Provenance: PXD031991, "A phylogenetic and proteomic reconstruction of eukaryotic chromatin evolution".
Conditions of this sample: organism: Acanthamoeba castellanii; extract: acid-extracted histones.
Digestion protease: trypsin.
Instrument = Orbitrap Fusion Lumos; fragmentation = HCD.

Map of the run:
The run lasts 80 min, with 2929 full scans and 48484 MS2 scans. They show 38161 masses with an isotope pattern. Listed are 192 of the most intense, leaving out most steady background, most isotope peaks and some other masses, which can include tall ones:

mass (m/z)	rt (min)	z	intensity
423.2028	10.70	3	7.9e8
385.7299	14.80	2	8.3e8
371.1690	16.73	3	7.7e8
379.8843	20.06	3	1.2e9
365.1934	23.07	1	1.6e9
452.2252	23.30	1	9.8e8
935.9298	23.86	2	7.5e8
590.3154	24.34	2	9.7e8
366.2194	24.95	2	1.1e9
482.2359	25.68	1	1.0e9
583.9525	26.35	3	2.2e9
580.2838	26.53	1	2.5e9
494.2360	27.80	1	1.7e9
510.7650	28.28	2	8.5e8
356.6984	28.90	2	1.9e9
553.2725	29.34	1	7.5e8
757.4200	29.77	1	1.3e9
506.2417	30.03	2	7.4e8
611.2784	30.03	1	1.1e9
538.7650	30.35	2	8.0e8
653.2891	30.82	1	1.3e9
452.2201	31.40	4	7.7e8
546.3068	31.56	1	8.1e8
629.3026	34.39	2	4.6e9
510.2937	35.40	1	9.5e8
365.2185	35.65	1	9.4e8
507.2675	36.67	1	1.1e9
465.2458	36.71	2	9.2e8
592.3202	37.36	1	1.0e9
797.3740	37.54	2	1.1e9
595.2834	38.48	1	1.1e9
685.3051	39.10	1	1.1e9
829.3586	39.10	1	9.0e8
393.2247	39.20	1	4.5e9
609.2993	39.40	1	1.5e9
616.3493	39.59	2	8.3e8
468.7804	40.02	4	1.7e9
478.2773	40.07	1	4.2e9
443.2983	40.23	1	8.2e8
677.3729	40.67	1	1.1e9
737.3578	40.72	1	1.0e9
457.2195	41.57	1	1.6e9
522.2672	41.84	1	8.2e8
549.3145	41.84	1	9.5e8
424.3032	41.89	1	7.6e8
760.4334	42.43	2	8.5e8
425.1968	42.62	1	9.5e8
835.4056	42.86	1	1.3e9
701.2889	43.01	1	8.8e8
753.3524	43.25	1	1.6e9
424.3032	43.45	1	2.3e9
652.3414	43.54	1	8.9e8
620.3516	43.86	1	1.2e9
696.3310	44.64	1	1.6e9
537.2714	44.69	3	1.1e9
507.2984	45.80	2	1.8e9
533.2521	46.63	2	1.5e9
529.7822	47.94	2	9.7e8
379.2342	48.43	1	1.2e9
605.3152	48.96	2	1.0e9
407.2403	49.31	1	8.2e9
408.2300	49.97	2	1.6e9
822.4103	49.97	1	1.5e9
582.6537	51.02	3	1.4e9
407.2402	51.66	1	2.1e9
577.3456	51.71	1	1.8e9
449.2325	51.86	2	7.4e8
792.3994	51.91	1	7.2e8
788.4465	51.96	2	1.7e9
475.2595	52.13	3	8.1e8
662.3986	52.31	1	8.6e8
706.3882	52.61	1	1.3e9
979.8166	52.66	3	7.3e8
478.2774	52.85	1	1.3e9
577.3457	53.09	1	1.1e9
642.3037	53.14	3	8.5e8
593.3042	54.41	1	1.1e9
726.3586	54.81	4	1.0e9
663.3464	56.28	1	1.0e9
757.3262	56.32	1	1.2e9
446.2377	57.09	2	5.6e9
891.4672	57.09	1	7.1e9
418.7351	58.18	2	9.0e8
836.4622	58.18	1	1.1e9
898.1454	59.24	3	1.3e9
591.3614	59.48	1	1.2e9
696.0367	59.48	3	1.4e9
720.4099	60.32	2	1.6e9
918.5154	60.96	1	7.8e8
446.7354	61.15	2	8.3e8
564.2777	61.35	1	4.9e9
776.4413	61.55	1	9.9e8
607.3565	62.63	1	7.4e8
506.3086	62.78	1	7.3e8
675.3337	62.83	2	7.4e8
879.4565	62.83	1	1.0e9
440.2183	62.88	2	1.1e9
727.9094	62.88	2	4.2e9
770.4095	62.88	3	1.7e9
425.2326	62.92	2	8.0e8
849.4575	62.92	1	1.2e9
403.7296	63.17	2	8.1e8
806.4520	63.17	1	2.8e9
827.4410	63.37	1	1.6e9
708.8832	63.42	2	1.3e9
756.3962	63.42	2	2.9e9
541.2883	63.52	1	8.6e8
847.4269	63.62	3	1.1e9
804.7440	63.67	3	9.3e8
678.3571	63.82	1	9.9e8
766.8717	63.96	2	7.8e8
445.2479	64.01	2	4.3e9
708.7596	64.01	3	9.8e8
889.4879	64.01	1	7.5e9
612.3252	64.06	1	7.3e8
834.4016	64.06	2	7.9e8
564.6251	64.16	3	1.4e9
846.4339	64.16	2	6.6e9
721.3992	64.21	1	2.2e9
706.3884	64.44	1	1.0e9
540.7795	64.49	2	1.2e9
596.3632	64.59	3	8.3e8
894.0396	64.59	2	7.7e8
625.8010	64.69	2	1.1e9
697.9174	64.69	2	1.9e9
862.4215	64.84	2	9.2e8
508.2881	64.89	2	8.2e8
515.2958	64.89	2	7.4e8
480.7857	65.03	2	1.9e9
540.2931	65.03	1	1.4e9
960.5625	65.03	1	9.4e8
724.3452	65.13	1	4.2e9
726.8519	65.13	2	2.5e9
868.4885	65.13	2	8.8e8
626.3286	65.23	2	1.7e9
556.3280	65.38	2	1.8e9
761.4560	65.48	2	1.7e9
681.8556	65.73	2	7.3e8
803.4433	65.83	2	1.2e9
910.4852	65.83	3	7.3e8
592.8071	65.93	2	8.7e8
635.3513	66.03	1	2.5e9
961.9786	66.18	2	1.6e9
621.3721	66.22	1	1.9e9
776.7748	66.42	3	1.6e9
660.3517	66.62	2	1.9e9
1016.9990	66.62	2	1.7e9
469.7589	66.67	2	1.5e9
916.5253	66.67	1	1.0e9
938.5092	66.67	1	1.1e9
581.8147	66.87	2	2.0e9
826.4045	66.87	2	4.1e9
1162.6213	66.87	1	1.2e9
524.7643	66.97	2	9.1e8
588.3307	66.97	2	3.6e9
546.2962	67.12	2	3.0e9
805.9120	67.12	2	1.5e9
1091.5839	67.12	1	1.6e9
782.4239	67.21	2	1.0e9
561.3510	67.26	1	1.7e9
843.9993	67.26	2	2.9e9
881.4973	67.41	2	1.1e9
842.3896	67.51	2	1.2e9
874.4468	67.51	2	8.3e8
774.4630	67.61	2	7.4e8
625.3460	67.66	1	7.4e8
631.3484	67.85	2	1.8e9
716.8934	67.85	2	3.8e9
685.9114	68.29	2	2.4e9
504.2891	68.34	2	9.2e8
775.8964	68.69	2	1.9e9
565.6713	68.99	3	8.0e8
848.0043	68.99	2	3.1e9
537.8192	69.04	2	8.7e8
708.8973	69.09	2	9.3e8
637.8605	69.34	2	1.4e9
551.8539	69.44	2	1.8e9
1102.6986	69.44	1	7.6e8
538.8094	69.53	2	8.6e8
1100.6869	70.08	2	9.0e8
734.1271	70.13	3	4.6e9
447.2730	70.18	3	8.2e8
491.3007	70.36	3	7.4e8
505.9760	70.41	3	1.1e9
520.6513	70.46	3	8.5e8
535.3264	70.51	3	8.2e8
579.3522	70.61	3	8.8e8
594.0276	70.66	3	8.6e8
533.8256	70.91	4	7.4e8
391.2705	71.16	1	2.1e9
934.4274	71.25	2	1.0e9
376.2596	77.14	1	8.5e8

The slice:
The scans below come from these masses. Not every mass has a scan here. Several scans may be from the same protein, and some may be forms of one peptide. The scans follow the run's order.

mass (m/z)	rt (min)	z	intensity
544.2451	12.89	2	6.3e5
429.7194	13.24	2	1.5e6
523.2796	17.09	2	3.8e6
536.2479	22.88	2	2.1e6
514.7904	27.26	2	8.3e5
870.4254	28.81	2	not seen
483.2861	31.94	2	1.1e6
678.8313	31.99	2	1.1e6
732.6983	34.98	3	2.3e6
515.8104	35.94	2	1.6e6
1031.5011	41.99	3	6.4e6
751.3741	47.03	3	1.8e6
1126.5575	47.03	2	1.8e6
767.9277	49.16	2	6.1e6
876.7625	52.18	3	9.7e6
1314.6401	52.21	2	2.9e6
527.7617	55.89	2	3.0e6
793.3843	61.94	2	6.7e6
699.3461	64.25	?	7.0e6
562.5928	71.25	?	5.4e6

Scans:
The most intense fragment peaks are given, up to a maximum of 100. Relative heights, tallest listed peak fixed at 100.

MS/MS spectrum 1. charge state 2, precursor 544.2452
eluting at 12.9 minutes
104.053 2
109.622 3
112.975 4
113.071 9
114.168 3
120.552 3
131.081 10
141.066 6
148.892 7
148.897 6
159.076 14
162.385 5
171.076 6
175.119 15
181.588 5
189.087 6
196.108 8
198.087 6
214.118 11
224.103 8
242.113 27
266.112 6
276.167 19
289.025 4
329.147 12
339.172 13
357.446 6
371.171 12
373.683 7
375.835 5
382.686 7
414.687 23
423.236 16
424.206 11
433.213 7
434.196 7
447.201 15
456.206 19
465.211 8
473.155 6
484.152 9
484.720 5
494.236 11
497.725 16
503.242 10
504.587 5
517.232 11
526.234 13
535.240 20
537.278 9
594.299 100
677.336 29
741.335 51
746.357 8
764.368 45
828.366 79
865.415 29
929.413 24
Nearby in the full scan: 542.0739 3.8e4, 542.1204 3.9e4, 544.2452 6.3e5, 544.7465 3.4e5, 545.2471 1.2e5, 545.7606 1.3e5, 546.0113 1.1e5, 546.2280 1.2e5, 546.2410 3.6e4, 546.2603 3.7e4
Interpretation: GTTSM[+15.9949]GNFTR, 99%
From: Large ribosomal subunit protein eL37 (rpl37e, A0A060HIF8, Nitrososphaera viennensis)
Fragment ions: 104.05 imm M; 131.08 a2; 141.07 b2-H2O; 159.08 b2; 171.08 int(TS-H2O); 175.12 y1; 189.09 int(TS); 242.11 b3-H2O; 276.17 y2; 329.15 b4-H2O; 339.17 y6-CH4SO(2+); 371.17 y6(2+); 382.69 y7-CH4SO(2+); 414.69 y7(2+); 423.24 y3; 433.21 y8-CH4SO(2+); 456.21 y8-H2O(2+); 465.21 y8(2+); 535.24 p-H2O(2+); 537.28 y4; 594.30 y5; 677.34 y6-CH4SO; 741.34 y6; 764.37 y7-CH4SO; 828.37 y7; 865.42 y8-CH4SO; 929.41 y8

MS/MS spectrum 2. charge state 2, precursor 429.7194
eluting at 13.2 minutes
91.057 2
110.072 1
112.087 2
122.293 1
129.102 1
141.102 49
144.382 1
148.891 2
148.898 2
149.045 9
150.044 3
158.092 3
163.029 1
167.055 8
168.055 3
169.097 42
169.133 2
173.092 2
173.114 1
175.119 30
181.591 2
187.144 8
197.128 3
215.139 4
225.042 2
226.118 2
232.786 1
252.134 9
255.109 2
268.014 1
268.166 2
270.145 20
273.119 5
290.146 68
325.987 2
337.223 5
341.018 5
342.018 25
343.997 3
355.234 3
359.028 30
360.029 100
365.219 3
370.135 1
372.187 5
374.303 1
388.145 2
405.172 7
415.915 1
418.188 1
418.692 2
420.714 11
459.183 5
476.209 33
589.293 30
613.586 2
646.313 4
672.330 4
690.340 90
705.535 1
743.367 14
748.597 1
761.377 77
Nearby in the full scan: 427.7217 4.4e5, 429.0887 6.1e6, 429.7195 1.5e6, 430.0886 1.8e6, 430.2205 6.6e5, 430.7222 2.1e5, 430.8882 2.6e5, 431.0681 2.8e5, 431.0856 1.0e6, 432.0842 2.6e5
Interpretation: PATIADDR, 99%
From: Uncharacterized protein (NVIE_016740, A0A060HS03, Nitrososphaera viennensis)
Fragment ions: 112.09 imm R-NH3; 141.10 a2; 158.09 y1-NH3; 169.10 b2; 173.09 int(AT); 175.12 y1; 187.14 int(TI-CO); 197.13 int(TI-H2O); 215.14 int(TI); 252.13 b3-H2O; 270.15 b3; 273.12 y2-NH3; 290.15 y2; 365.22 b4-H2O; 372.19 y7-H2O(2+); 388.15 y3-NH3; 405.17 y3; 420.71 p-H2O(2+); 459.18 y4-NH3; 476.21 y4; 589.29 y5; 672.33 y6-H2O; 690.34 y6; 743.37 y7-H2O; 761.38 y7

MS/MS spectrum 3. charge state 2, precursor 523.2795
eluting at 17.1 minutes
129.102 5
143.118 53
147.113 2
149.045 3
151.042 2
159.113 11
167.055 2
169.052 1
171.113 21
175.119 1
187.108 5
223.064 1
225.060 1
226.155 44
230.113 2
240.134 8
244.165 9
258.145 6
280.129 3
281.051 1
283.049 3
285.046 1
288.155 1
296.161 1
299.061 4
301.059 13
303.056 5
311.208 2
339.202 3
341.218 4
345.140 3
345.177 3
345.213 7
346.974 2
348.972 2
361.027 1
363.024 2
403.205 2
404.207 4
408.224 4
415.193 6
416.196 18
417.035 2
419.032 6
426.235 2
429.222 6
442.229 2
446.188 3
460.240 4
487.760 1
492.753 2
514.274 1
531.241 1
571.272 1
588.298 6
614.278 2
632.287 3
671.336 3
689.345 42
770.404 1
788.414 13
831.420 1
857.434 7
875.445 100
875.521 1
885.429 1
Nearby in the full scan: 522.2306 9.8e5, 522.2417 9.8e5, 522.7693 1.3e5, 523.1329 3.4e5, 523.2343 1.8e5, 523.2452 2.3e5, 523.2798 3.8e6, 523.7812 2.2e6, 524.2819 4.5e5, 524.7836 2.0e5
Interpretation: AVSVTQDTPK, 99%
From: Uncharacterized protein (NVIE_016740, A0A060HS03, Nitrososphaera viennensis)
Fragment ions: 129.10 y1-H2O; 143.12 a2; 147.11 y1; 159.11 int(VS-CO); 171.11 b2; 187.11 int(VS); 226.16 y2-H2O; 230.11 int(TQ); 240.13 b3-H2O; 244.17 y2; 258.15 b3; 288.16 int(SVT); 339.20 b4-H2O; 345.14 int(TQD); 345.18 y6(2+); 345.21 y3; 429.22 y8-H2O(2+); 442.23 y4-H2O; 446.19 int(TQDT); 460.24 y4; 487.76 y9(2+); 514.27 p-H2O(2+); 571.27 y5-NH3; 588.30 y5; 671.34 y6-H2O; 689.35 y6; 770.40 y7-H2O; 788.41 y7; 857.43 y8-H2O; 875.45 y8

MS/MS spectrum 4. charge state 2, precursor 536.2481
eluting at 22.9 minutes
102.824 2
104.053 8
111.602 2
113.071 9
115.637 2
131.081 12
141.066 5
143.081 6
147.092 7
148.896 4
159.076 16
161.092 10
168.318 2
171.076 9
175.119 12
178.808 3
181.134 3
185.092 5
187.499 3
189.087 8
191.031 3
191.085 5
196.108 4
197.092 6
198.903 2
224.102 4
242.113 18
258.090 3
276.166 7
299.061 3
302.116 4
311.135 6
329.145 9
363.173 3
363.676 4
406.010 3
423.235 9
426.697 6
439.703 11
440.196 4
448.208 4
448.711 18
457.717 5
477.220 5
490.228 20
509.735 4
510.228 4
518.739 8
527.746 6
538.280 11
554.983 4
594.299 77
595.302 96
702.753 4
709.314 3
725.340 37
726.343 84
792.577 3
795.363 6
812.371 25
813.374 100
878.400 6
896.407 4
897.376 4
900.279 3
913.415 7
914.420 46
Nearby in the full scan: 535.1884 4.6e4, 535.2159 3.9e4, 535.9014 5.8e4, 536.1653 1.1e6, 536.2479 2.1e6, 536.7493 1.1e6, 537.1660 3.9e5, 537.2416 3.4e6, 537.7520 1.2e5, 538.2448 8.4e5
Against scan 1, the neutral mass is about 15.99 Da lighter. Recurring here: scan 1's b2, y1, y2, y3 and y5. Shifted by that mass, divided by the ion's charge: scan 1's y6 to 725.34, y6(2+) to 363.17, y7 to 812.37, y8 to 913.42.
Interpretation: GTTSMGNFTR, 99%
From: Large ribosomal subunit protein eL37 (rpl37e, A0A060HIF8, Nitrososphaera viennensis)
Fragment ions: 104.05 imm M; 131.08 a2; 141.07 b2-H2O; 159.08 b2; 175.12 y1; 242.11 b3-H2O; 276.17 y2; 329.15 b4-H2O; 363.17 y6(2+); 423.24 y3; 448.21 y8-H2O(2+); 594.30 y5; 725.34 y6; 812.37 y7; 897.38 b9; 913.42 y8

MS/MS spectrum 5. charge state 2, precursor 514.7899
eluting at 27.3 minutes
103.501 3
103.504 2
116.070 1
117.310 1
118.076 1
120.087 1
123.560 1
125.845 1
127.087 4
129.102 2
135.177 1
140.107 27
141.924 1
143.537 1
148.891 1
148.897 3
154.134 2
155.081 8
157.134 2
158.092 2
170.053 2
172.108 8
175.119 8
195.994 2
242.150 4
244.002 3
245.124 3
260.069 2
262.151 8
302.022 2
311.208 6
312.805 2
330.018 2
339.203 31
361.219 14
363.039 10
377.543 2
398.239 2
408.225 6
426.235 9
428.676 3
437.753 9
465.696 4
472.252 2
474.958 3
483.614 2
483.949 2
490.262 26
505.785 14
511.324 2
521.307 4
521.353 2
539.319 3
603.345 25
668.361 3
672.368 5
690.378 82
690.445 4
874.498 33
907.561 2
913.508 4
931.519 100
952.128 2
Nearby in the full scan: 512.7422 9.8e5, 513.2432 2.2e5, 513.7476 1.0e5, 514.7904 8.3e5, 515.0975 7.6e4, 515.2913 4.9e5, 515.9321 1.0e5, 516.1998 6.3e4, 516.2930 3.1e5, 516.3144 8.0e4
Interpretation: PGK[+56.0262]SIEVSR, 90%
From: Uncharacterized protein (NVIE_016740, A0A060HS03, Nitrososphaera viennensis)
Fragment ions: 127.09 a2; 155.08 b2; 158.09 y1-NH3; 175.12 y1; 242.15 int(GK[+56.0262]); 245.12 y2-NH3; 262.15 y2; 311.21 a3; 339.20 b3; 361.22 y3; 398.24 a4; 408.23 b4-H2O; 426.24 b4; 437.75 y7(2+); 472.25 y4-H2O; 490.26 y4; 505.79 p-H2O(2+); 511.32 a5; 521.31 b5-H2O; 539.32 b5; 603.35 y5; 668.36 b6; 672.37 y6-H2O; 690.38 y6; 874.50 y7; 913.51 y8-H2O; 931.52 y8

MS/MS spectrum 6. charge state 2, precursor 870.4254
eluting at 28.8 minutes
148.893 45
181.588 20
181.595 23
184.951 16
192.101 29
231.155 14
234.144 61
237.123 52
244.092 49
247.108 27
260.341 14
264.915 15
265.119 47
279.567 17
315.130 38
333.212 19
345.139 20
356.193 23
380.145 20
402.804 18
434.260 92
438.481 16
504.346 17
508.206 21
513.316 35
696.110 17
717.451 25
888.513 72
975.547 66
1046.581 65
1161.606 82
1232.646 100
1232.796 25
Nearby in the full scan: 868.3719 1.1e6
Interpretation: YTDQADASGNK[+56.0262]VTVSK, 90%
From: Uncharacterized protein (NVIE_016740, A0A060HS03, Nitrososphaera viennensis)
Fragment ions: 234.14 y2; 237.12 a2; 244.09 int(DQ); 247.11 b2-H2O; 265.12 b2; 315.13 int(DQA); 333.21 y3; 345.14 int(TDQ); 356.19 int(GNK[+56.0262]); 380.15 b3; 434.26 y4; 508.21 b4; 717.45 y6; 888.51 y8; 975.55 y9; 1046.58 y10; 1161.61 y11; 1232.65 y12

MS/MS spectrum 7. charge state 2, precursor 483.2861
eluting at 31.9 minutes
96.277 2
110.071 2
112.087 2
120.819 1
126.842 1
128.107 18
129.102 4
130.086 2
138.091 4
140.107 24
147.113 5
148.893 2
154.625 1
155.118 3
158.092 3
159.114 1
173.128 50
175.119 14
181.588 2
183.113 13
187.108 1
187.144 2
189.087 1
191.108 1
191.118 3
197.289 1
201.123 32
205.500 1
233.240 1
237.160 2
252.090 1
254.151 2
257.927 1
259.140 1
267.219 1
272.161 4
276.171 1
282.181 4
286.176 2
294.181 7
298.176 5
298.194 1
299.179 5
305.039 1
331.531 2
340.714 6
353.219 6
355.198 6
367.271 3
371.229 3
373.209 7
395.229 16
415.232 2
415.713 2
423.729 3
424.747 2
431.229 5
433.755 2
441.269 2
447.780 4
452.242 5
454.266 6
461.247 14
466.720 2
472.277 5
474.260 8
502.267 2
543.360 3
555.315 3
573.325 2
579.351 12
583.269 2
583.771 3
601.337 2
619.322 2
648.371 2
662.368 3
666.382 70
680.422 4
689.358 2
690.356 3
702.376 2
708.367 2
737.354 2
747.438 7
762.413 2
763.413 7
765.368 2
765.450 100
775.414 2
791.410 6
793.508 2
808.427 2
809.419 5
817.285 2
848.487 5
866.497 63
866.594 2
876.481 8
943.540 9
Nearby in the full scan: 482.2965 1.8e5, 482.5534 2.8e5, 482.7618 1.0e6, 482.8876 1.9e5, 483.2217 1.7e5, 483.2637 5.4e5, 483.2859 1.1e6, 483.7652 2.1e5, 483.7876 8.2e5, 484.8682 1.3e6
Interpretation: VTVSK[+56.0262]TFK, 90%
From: Uncharacterized protein (NVIE_016740, A0A060HS03, Nitrososphaera viennensis)
Fragment ions: 129.10 y1-H2O; 130.09 y1-NH3; 147.11 y1; 159.11 int(VS-CO); 173.13 a2; 183.11 b2-H2O; 187.11 int(VS); 201.12 b2; 254.15 int(SK[+56.0262]-H2O); 272.16 int(SK[+56.0262]); 276.17 y2-H2O; 282.18 b3-H2O; 286.18 b5(2+); 294.18 y2; 353.22 int(VSK[+56.0262]-H2O); 355.20 int(SK[+56.0262]T-H2O); 371.23 int(VSK[+56.0262]); 373.21 int(SK[+56.0262]T); 395.23 y3; 424.75 y7-H2O(2+); 433.76 y7(2+); 472.28 int(TVSK[+56.0262]); 579.35 y4; 648.37 y5-H2O; 666.38 y5; 747.44 y6-H2O; 765.45 y6; 848.49 y7-H2O; 866.50 y7

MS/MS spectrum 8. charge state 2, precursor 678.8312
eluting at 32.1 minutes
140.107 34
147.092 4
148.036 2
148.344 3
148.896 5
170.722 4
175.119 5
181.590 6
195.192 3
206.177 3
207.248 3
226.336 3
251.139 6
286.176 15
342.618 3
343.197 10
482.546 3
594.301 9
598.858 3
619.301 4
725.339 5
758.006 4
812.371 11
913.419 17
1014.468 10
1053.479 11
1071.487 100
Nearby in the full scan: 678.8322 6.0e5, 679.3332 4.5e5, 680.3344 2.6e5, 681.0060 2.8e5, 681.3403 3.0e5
Against scan 4, the neutral mass is about 285.17 Da heavier. Shared peaks include scan 4's y1, y5, y6, y7 and y8.
Interpretation: TK[+56.0262]GTTSMGNFTR, 90%
From: Large ribosomal subunit protein eL37 (rpl37e, A0A060HIF8, Nitrososphaera viennensis)
Fragment ions: 175.12 y1; 286.18 b2; 343.20 b3; 594.30 y5; 619.30 y11-H2O(2+); 725.34 y6; 812.37 y7; 913.42 y8; 1014.47 y9; 1053.48 y10-H2O; 1071.49 y10

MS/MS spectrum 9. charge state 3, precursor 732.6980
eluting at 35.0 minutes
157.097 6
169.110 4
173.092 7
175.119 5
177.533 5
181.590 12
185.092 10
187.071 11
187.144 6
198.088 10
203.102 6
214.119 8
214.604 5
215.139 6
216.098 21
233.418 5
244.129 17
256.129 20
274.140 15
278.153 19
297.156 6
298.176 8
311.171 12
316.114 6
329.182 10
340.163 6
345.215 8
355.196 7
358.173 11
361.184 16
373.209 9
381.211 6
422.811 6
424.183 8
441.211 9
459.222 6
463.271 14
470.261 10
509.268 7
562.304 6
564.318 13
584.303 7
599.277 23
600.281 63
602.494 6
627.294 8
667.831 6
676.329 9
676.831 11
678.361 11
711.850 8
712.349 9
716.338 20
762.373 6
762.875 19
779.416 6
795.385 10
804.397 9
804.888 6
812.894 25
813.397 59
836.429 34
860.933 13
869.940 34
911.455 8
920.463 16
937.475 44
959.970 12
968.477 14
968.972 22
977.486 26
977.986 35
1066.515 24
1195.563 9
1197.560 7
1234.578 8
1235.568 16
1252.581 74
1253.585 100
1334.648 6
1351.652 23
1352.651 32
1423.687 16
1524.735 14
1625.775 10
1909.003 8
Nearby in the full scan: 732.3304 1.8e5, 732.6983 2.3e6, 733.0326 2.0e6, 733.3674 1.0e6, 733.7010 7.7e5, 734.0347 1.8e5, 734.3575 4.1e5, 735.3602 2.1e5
Interpretation: SGVNTLTTAVGEETGTNTGKMK, 99%
From: Uncharacterized protein (NVIE_016740, A0A060HS03, Nitrososphaera viennensis)
Fragment ions: 244.13 b3; 256.13 int(TTA-H2O); 274.14 int(TTA); 278.15 y2; 311.17 int(NTL-H2O); 316.11 int(GEE); 329.18 int(NTL); 340.16 b4-H2O; 358.17 b4; 373.21 int(TTAV); 441.21 b5-H2O; 459.22 b5; 463.27 y4; 564.32 y5; 676.33 y13(2+); 676.83 y13(2+) 13C; 678.36 y6; 711.85 y14(2+); 712.35 y14(2+) 13C; 762.37 y15(2+); 779.42 y7; 812.89 y16(2+); 836.43 y8; 860.93 y17-NH3(2+); 911.46 y18-NH3(2+); 937.48 y9; 959.97 b20(2+); 968.48 y19-NH3(2+); 968.97 y19-NH3(2+) 13C; 1066.52 y10; 1195.56 y11; 1234.58 y12-H2O; 1235.57 y12-NH3; 1252.58 y12; 1253.59 y12 13C; 1351.65 y13; 1352.65 y13 13C

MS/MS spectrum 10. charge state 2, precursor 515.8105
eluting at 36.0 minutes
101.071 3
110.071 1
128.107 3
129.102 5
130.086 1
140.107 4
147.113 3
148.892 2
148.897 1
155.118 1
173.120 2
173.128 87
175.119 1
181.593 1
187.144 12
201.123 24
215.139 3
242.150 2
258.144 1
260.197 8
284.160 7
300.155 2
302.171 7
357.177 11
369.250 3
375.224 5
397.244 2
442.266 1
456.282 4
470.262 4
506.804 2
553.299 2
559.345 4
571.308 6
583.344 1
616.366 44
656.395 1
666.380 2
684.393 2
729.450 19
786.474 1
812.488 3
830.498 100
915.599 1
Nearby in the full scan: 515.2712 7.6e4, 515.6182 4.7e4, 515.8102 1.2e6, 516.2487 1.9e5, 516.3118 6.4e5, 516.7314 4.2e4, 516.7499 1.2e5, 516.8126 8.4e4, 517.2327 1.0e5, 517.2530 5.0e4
Interpretation: TVTIGK[+56.0262]DIK, 90%
From: Uncharacterized protein (NVIE_016740, A0A060HS03, Nitrososphaera viennensis)
Fragment ions: 129.10 y1-H2O; 130.09 y1-NH3; 147.11 y1; 173.13 a2; 187.14 int(TI-CO); 201.12 b2; 215.14 int(TI); 242.15 int(GK[+56.0262]); 260.20 y2; 284.16 b3-H2O; 300.16 int(K[+56.0262]D); 302.17 b3; 357.18 int(GK[+56.0262]D); 375.22 y3; 397.24 b4-H2O; 456.28 y8-H2O(2+); 470.26 int(IGK[+56.0262]D); 506.80 p-H2O(2+); 559.35 y4; 616.37 y5; 656.40 b6; 729.45 y6; 812.49 y7-H2O; 830.50 y7

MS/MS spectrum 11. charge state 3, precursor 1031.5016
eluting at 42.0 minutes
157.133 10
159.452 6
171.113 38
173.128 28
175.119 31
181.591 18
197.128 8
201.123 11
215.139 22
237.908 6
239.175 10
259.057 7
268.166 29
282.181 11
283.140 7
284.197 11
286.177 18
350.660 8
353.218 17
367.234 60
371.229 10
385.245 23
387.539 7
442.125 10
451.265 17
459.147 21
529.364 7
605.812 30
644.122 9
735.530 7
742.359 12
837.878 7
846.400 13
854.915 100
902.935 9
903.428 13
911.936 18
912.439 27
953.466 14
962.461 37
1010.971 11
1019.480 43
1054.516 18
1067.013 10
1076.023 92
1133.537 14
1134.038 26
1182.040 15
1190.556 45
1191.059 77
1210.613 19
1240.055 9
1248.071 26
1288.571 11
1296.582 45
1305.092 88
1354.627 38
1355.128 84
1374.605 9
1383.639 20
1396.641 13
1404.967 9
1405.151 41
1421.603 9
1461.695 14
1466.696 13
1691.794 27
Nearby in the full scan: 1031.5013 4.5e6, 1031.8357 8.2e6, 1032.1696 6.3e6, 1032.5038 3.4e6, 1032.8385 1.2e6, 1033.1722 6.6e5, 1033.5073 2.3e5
Interpretation: VAITVNDNDLNTNPQGTDRTTSGQEYIR, 99%
From: Uncharacterized protein (NVIE_016740, A0A060HS03, Nitrososphaera viennensis)
Fragment ions: 171.11 b2; 173.13 int(TV-CO); 175.12 y1; 197.13 int(IT-H2O); 201.12 int(TV); 215.14 int(IT); 268.17 int(AIT-H2O); 283.14 int(PQG); 284.20 b3; 286.18 int(AIT); 367.23 b4-H2O; 385.25 b4; 451.27 y3; 459.15 int(NDND); 605.81 y10(2+); 742.36 y13(2+); 846.40 y15-NH3(2+); 854.92 y15(2+); 902.94 y16-H2O(2+); 903.43 y16-NH3(2+); 911.94 y16(2+); 912.44 y16(2+) 13C; 953.47 y8; 962.46 y17(2+); 1019.48 y18(2+); 1054.52 y9; 1067.01 y19-H2O(2+); 1076.02 y19(2+); 1133.54 y20(2+); 1134.04 y20(2+) 13C; 1182.04 y21-NH3(2+); 1190.56 y21(2+); 1191.06 y21(2+) 13C; 1210.61 y10; 1248.07 y22(2+); 1296.58 y23-NH3(2+); 1305.09 y23(2+); 1354.63 y24(2+); 1355.13 y24(2+) 13C; 1396.64 y25-NH3(2+); 1405.15 y25(2+); 1461.70 y26(2+); 1466.70 y13-NH3; 1691.79 y15-NH3

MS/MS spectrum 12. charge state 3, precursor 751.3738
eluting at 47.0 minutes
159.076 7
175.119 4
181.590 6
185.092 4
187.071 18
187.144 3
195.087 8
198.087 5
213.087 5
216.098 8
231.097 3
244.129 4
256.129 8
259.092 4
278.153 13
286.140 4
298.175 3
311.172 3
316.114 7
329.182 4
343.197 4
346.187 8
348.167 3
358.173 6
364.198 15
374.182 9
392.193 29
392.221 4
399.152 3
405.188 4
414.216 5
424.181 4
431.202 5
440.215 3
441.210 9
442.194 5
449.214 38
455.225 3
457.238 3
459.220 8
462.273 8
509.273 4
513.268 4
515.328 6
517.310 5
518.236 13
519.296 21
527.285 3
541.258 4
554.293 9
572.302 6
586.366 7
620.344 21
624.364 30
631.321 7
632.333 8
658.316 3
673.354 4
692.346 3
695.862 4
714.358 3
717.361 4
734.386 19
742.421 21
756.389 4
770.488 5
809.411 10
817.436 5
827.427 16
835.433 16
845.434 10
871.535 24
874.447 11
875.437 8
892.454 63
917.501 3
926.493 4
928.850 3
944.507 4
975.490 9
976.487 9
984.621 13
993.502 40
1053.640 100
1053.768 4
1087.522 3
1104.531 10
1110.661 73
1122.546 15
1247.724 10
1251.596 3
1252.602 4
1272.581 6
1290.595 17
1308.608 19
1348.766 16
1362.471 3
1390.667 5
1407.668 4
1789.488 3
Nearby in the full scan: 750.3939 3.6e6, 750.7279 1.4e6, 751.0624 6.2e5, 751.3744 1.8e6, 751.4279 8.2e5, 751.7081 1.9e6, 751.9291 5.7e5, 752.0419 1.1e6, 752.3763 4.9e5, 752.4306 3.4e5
Relative to scan 9, this peptide measures about 56.03 Da heavier. Shared peaks include that scan's b3, b4, b5 and y2. Moved by the same mass: scan 9's y4 to 519.30, y5 to 620.34, y6 to 734.39, y7 to 835.43, y8 to 892.45.
Interpretation: SGVNTLTTAVGEETGTNTGK[+56.0262]MK, 90%
From: Uncharacterized protein (NVIE_016740, A0A060HS03, Nitrososphaera viennensis)
Fragment ions: 244.13 b3; 278.15 y2; 286.14 int(VGE); 311.17 int(NTL-H2O); 316.11 int(GEE); 329.18 int(NTL); 343.20 int(TGK[+56.0262]); 358.17 b4; 441.21 b5-H2O; 442.19 b5-NH3; 457.24 int(NTGK[+56.0262]); 459.22 b5; 462.27 y3; 519.30 y4; 554.29 b6-H2O; 572.30 b6; 620.34 y5; 673.35 b7; 717.36 y6-NH3; 734.39 y6; 756.39 b8-H2O; 817.44 a9; 827.43 b9-H2O; 835.43 y7; 845.43 b9; 874.45 y8-H2O; 875.44 y8-NH3; 892.45 y8; 926.49 b10-H2O; 944.51 b10; 975.49 y9-H2O; 976.49 y9-H2O 13C; 993.50 y9; 1104.53 y10-H2O; 1122.55 y10; 1251.60 y11; 1252.60 y11 13C; 1290.60 y12-H2O; 1308.61 y12; 1407.67 y13

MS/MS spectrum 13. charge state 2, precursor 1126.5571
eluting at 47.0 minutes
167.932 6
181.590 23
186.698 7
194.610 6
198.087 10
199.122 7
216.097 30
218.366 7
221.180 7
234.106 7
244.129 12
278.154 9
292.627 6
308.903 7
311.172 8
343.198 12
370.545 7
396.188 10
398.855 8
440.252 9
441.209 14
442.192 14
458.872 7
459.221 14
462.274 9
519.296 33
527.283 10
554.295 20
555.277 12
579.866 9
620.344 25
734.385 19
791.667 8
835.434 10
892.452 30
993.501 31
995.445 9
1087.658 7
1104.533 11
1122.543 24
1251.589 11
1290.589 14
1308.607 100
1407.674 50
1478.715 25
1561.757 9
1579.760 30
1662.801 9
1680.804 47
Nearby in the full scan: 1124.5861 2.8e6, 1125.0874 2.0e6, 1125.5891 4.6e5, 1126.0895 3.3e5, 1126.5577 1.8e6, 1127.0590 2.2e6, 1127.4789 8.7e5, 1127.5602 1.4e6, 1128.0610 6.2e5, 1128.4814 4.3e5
The same neutral mass as scan 12, in a different charge state and at about the same time. Shared peaks include that scan's y6, y7, y8, y9, y10, y11, y12 and y13.
Interpretation: SGVNTLTTAVGEETGTNTGK[+56.0262]MK, 90%
From: Uncharacterized protein (NVIE_016740, A0A060HS03, Nitrososphaera viennensis)
Fragment ions: 198.09 int(NT-H2O); 216.10 int(NT); 244.13 b3; 278.15 y2; 343.20 int(TGK[+56.0262]); 441.21 b5-H2O; 442.19 b5-NH3; 459.22 b5; 462.27 y3; 519.30 y4; 554.30 b6-H2O; 555.28 b6-NH3; 620.34 y5; 734.39 y6; 835.43 y7; 892.45 y8; 993.50 y9; 1104.53 y10-H2O; 1122.54 y10; 1251.59 y11; 1290.59 y12-H2O; 1308.61 y12; 1407.67 y13; 1478.72 y14; 1561.76 y15-H2O; 1579.76 y15; 1662.80 y16-H2O; 1680.80 y16

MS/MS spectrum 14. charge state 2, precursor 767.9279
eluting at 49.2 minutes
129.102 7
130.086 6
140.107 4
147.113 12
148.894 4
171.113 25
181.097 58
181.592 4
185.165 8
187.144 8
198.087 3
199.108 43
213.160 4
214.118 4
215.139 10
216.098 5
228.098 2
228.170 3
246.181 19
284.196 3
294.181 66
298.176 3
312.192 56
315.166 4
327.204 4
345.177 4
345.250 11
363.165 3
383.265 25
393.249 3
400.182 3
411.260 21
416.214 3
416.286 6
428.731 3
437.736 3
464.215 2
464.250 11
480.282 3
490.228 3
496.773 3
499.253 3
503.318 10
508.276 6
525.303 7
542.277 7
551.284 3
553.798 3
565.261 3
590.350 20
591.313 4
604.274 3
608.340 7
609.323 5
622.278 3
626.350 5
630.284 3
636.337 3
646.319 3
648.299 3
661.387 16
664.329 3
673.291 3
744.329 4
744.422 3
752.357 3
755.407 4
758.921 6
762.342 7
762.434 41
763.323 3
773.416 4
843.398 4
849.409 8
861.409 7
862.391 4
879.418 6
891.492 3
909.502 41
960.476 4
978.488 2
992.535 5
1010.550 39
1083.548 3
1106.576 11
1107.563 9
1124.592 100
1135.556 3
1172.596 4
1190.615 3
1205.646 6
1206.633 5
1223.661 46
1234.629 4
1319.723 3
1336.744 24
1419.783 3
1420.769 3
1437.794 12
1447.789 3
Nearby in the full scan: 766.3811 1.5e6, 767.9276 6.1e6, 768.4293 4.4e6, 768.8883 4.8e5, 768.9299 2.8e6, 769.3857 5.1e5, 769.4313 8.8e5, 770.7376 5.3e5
Interpretation: PTLVNTFTASSAVVK, 99%
From: Uncharacterized protein (NVIE_016740, A0A060HS03, Nitrososphaera viennensis)
Fragment ions: 129.10 y1-H2O; 130.09 y1-NH3; 147.11 y1; 171.11 a2; 181.10 b2-H2O; 185.17 int(LV-CO); 187.14 int(TL-CO); 198.09 int(NT-H2O); 199.11 b2; 213.16 int(LV); 214.12 int(VN); 215.14 int(TL); 216.10 int(NT); 228.17 y2-H2O; 246.18 y2; 284.20 a3; 294.18 b3-H2O; 312.19 b3; 315.17 int(VNT); 327.20 int(LVN); 345.18 int(SSAV); 345.25 y3; 363.17 int(NTF); 383.27 a4; 393.25 b4-H2O; 411.26 b4; 416.29 y4; 464.22 int(NTFT); 496.77 y10-H2O(2+); 503.32 y5; 508.28 b5-NH3; 525.30 b5; 553.80 y11-H2O(2+); 590.35 y6; 608.34 b6-H2O; 609.32 b6-NH3; 626.35 b6; 661.39 y7; 744.42 y8-H2O; 755.41 b7-H2O; 758.92 p-H2O(2+); 762.43 y8; 773.42 b7; 891.49 y9-H2O; 909.50 y9; 992.54 y10-H2O; 1010.55 y10; 1106.58 y11-H2O; 1107.56 y11-NH3; 1124.59 y11; 1172.60 b12-H2O; 1190.62 b12; 1205.65 y12-H2O; 1206.63 y12-NH3; 1223.66 y12; 1319.72 y13-NH3; 1336.74 y13; 1419.78 y14-H2O; 1420.77 y14-NH3; 1437.79 y14

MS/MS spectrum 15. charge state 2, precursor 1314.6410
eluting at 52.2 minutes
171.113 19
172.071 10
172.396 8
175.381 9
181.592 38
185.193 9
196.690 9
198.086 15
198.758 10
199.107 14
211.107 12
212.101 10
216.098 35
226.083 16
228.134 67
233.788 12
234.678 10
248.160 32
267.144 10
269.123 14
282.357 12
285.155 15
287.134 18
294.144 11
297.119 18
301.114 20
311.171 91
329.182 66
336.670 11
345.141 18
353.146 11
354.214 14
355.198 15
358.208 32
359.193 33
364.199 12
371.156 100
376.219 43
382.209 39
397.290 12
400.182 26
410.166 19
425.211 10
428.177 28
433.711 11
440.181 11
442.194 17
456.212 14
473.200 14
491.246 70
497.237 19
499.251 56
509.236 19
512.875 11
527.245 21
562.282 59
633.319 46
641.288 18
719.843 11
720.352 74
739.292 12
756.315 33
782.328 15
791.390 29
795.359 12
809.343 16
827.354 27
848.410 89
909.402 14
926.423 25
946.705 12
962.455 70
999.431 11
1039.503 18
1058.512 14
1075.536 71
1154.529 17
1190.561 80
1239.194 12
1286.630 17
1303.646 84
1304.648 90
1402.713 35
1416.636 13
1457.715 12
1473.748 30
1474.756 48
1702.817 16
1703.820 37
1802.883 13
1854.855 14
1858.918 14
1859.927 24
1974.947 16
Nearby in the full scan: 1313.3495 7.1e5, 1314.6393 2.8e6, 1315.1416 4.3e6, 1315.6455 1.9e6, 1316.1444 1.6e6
Interpretation: INTAPTGDGVNDAVIDLNGASAADQTK, 99%
From: Uncharacterized protein (NVIE_016740, A0A060HS03, Nitrososphaera viennensis)
Fragment ions: 171.11 int(AV); 172.07 int(NG); 198.09 int(NT-H2O); 199.11 int(PT); 211.11 b2-NH3; 216.10 int(NT); 228.13 b2; 248.16 y2; 269.12 int(NTA-H2O); 285.16 int(LNG); 287.13 int(NTA); 301.11 int(NDA); 311.17 b3-H2O; 329.18 b3; 345.14 int(DQT); 358.21 y3-H2O; 359.19 y3-NH3; 371.16 int(PTGD); 376.22 y3; 382.21 b4-H2O; 400.18 int(VNDA); 428.18 int(PTGDG); 491.25 y4; 527.25 int(PTGDGV); 562.28 y5; 633.32 y6; 720.35 y7; 791.39 y8; 848.41 y9; 962.46 y10; 1058.51 y11-NH3; 1075.54 y11; 1190.56 y12; 1286.63 y13-NH3; 1303.65 y13; 1304.65 y13 13C; 1402.71 y14; 1473.75 y15; 1474.76 y15 13C; 1702.82 y17; 1858.92 y19; 1859.93 y19 13C

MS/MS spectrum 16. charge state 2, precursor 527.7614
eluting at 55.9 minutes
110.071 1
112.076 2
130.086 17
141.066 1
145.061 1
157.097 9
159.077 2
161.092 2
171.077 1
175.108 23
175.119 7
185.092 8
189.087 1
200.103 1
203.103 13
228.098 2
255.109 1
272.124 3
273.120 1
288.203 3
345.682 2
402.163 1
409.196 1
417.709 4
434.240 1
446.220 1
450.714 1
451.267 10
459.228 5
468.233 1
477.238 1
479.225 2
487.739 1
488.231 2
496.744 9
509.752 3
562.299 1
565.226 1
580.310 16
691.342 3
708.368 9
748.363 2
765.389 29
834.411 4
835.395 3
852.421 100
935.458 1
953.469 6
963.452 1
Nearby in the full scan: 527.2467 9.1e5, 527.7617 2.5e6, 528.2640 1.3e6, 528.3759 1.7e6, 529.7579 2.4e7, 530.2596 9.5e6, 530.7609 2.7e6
Against scan 11, this peptide measures about 2037.97 Da lighter. The peaks in common include scan 11's y1, y3 and y8.
Interpretation: TTSGQEYIR, 99%
From: Uncharacterized protein (NVIE_016740, A0A060HS03, Nitrososphaera viennensis)
Fragment ions: 145.06 int(SG); 161.09 int(TS-CO); 171.08 int(TS-H2O); 175.11 a2; 175.12 y1; 185.09 b2-H2O; 189.09 int(TS); 203.10 b2; 255.11 int(SGQ-H2O); 272.12 b3-H2O; 273.12 int(SGQ); 288.20 y2; 345.68 y5-H2O(2+); 402.16 int(SGQE); 417.71 y7-H2O(2+); 434.24 y3-NH3; 451.27 y3; 468.23 y8-H2O(2+); 477.24 y8(2+); 562.30 y4-H2O; 580.31 y4; 691.34 y5-NH3; 708.37 y5; 748.36 y6-NH3; 765.39 y6; 834.41 y7-H2O; 835.40 y7-NH3; 852.42 y7; 935.46 y8-H2O; 953.47 y8

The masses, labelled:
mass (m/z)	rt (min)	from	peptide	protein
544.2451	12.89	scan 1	GTTSM[+15.9949]GNFTR	rpl37e
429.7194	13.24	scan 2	PATIADDR	Uncharacterized protein (A0A060HS03)
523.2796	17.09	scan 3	AVSVTQDTPK	Uncharacterized protein (A0A060HS03)
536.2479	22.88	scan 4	GTTSMGNFTR	rpl37e
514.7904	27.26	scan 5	PGK[+56.0262]SIEVSR	Uncharacterized protein (A0A060HS03)
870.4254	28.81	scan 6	YTDQADASGNK[+56.0262]VTVSK	Uncharacterized protein (A0A060HS03)
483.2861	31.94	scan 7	VTVSK[+56.0262]TFK	Uncharacterized protein (A0A060HS03)
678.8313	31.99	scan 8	TK[+56.0262]GTTSMGNFTR	rpl37e
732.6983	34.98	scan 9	SGVNTLTTAVGEETGTNTGKMK	Uncharacterized protein (A0A060HS03)
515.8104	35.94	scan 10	TVTIGK[+56.0262]DIK	Uncharacterized protein (A0A060HS03)
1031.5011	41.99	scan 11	VAITVNDNDLNTNPQGTDRTTSGQEYIR	Uncharacterized protein (A0A060HS03)
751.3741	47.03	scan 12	SGVNTLTTAVGEETGTNTGK[+56.0262]MK	Uncharacterized protein (A0A060HS03)
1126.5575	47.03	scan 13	SGVNTLTTAVGEETGTNTGK[+56.0262]MK	Uncharacterized protein (A0A060HS03)
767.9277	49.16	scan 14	PTLVNTFTASSAVVK	Uncharacterized protein (A0A060HS03)
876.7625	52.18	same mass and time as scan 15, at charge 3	INTAPTGDGVNDAVIDLNGASAADQTK	Uncharacterized protein (A0A060HS03)
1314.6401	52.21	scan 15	INTAPTGDGVNDAVIDLNGASAADQTK	Uncharacterized protein (A0A060HS03)
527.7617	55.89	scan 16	TTSGQEYIR	Uncharacterized protein (A0A060HS03)
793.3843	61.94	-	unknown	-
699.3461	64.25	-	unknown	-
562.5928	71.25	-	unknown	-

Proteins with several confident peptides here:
- Scans 1, 4 and 8: 2 peptides of Large ribosomal subunit protein eL37 (rpl37e, A0A060HIF8, Nitrososphaera viennensis). These scans cover residues 2-13 of its 56 residues.
- Scans 2, 3, 5, 6, 7, 9, 10, 11, 12, 13, 14, 15 and 16: 11 peptides of Uncharacterized protein (NVIE_016740, A0A060HS03, Nitrososphaera viennensis). These scans cover residues 46-55, 141-167, 221-235, 423-430, 594-602, 784-792, 849-876, 882-903 and 942-960 of its 1202 residues.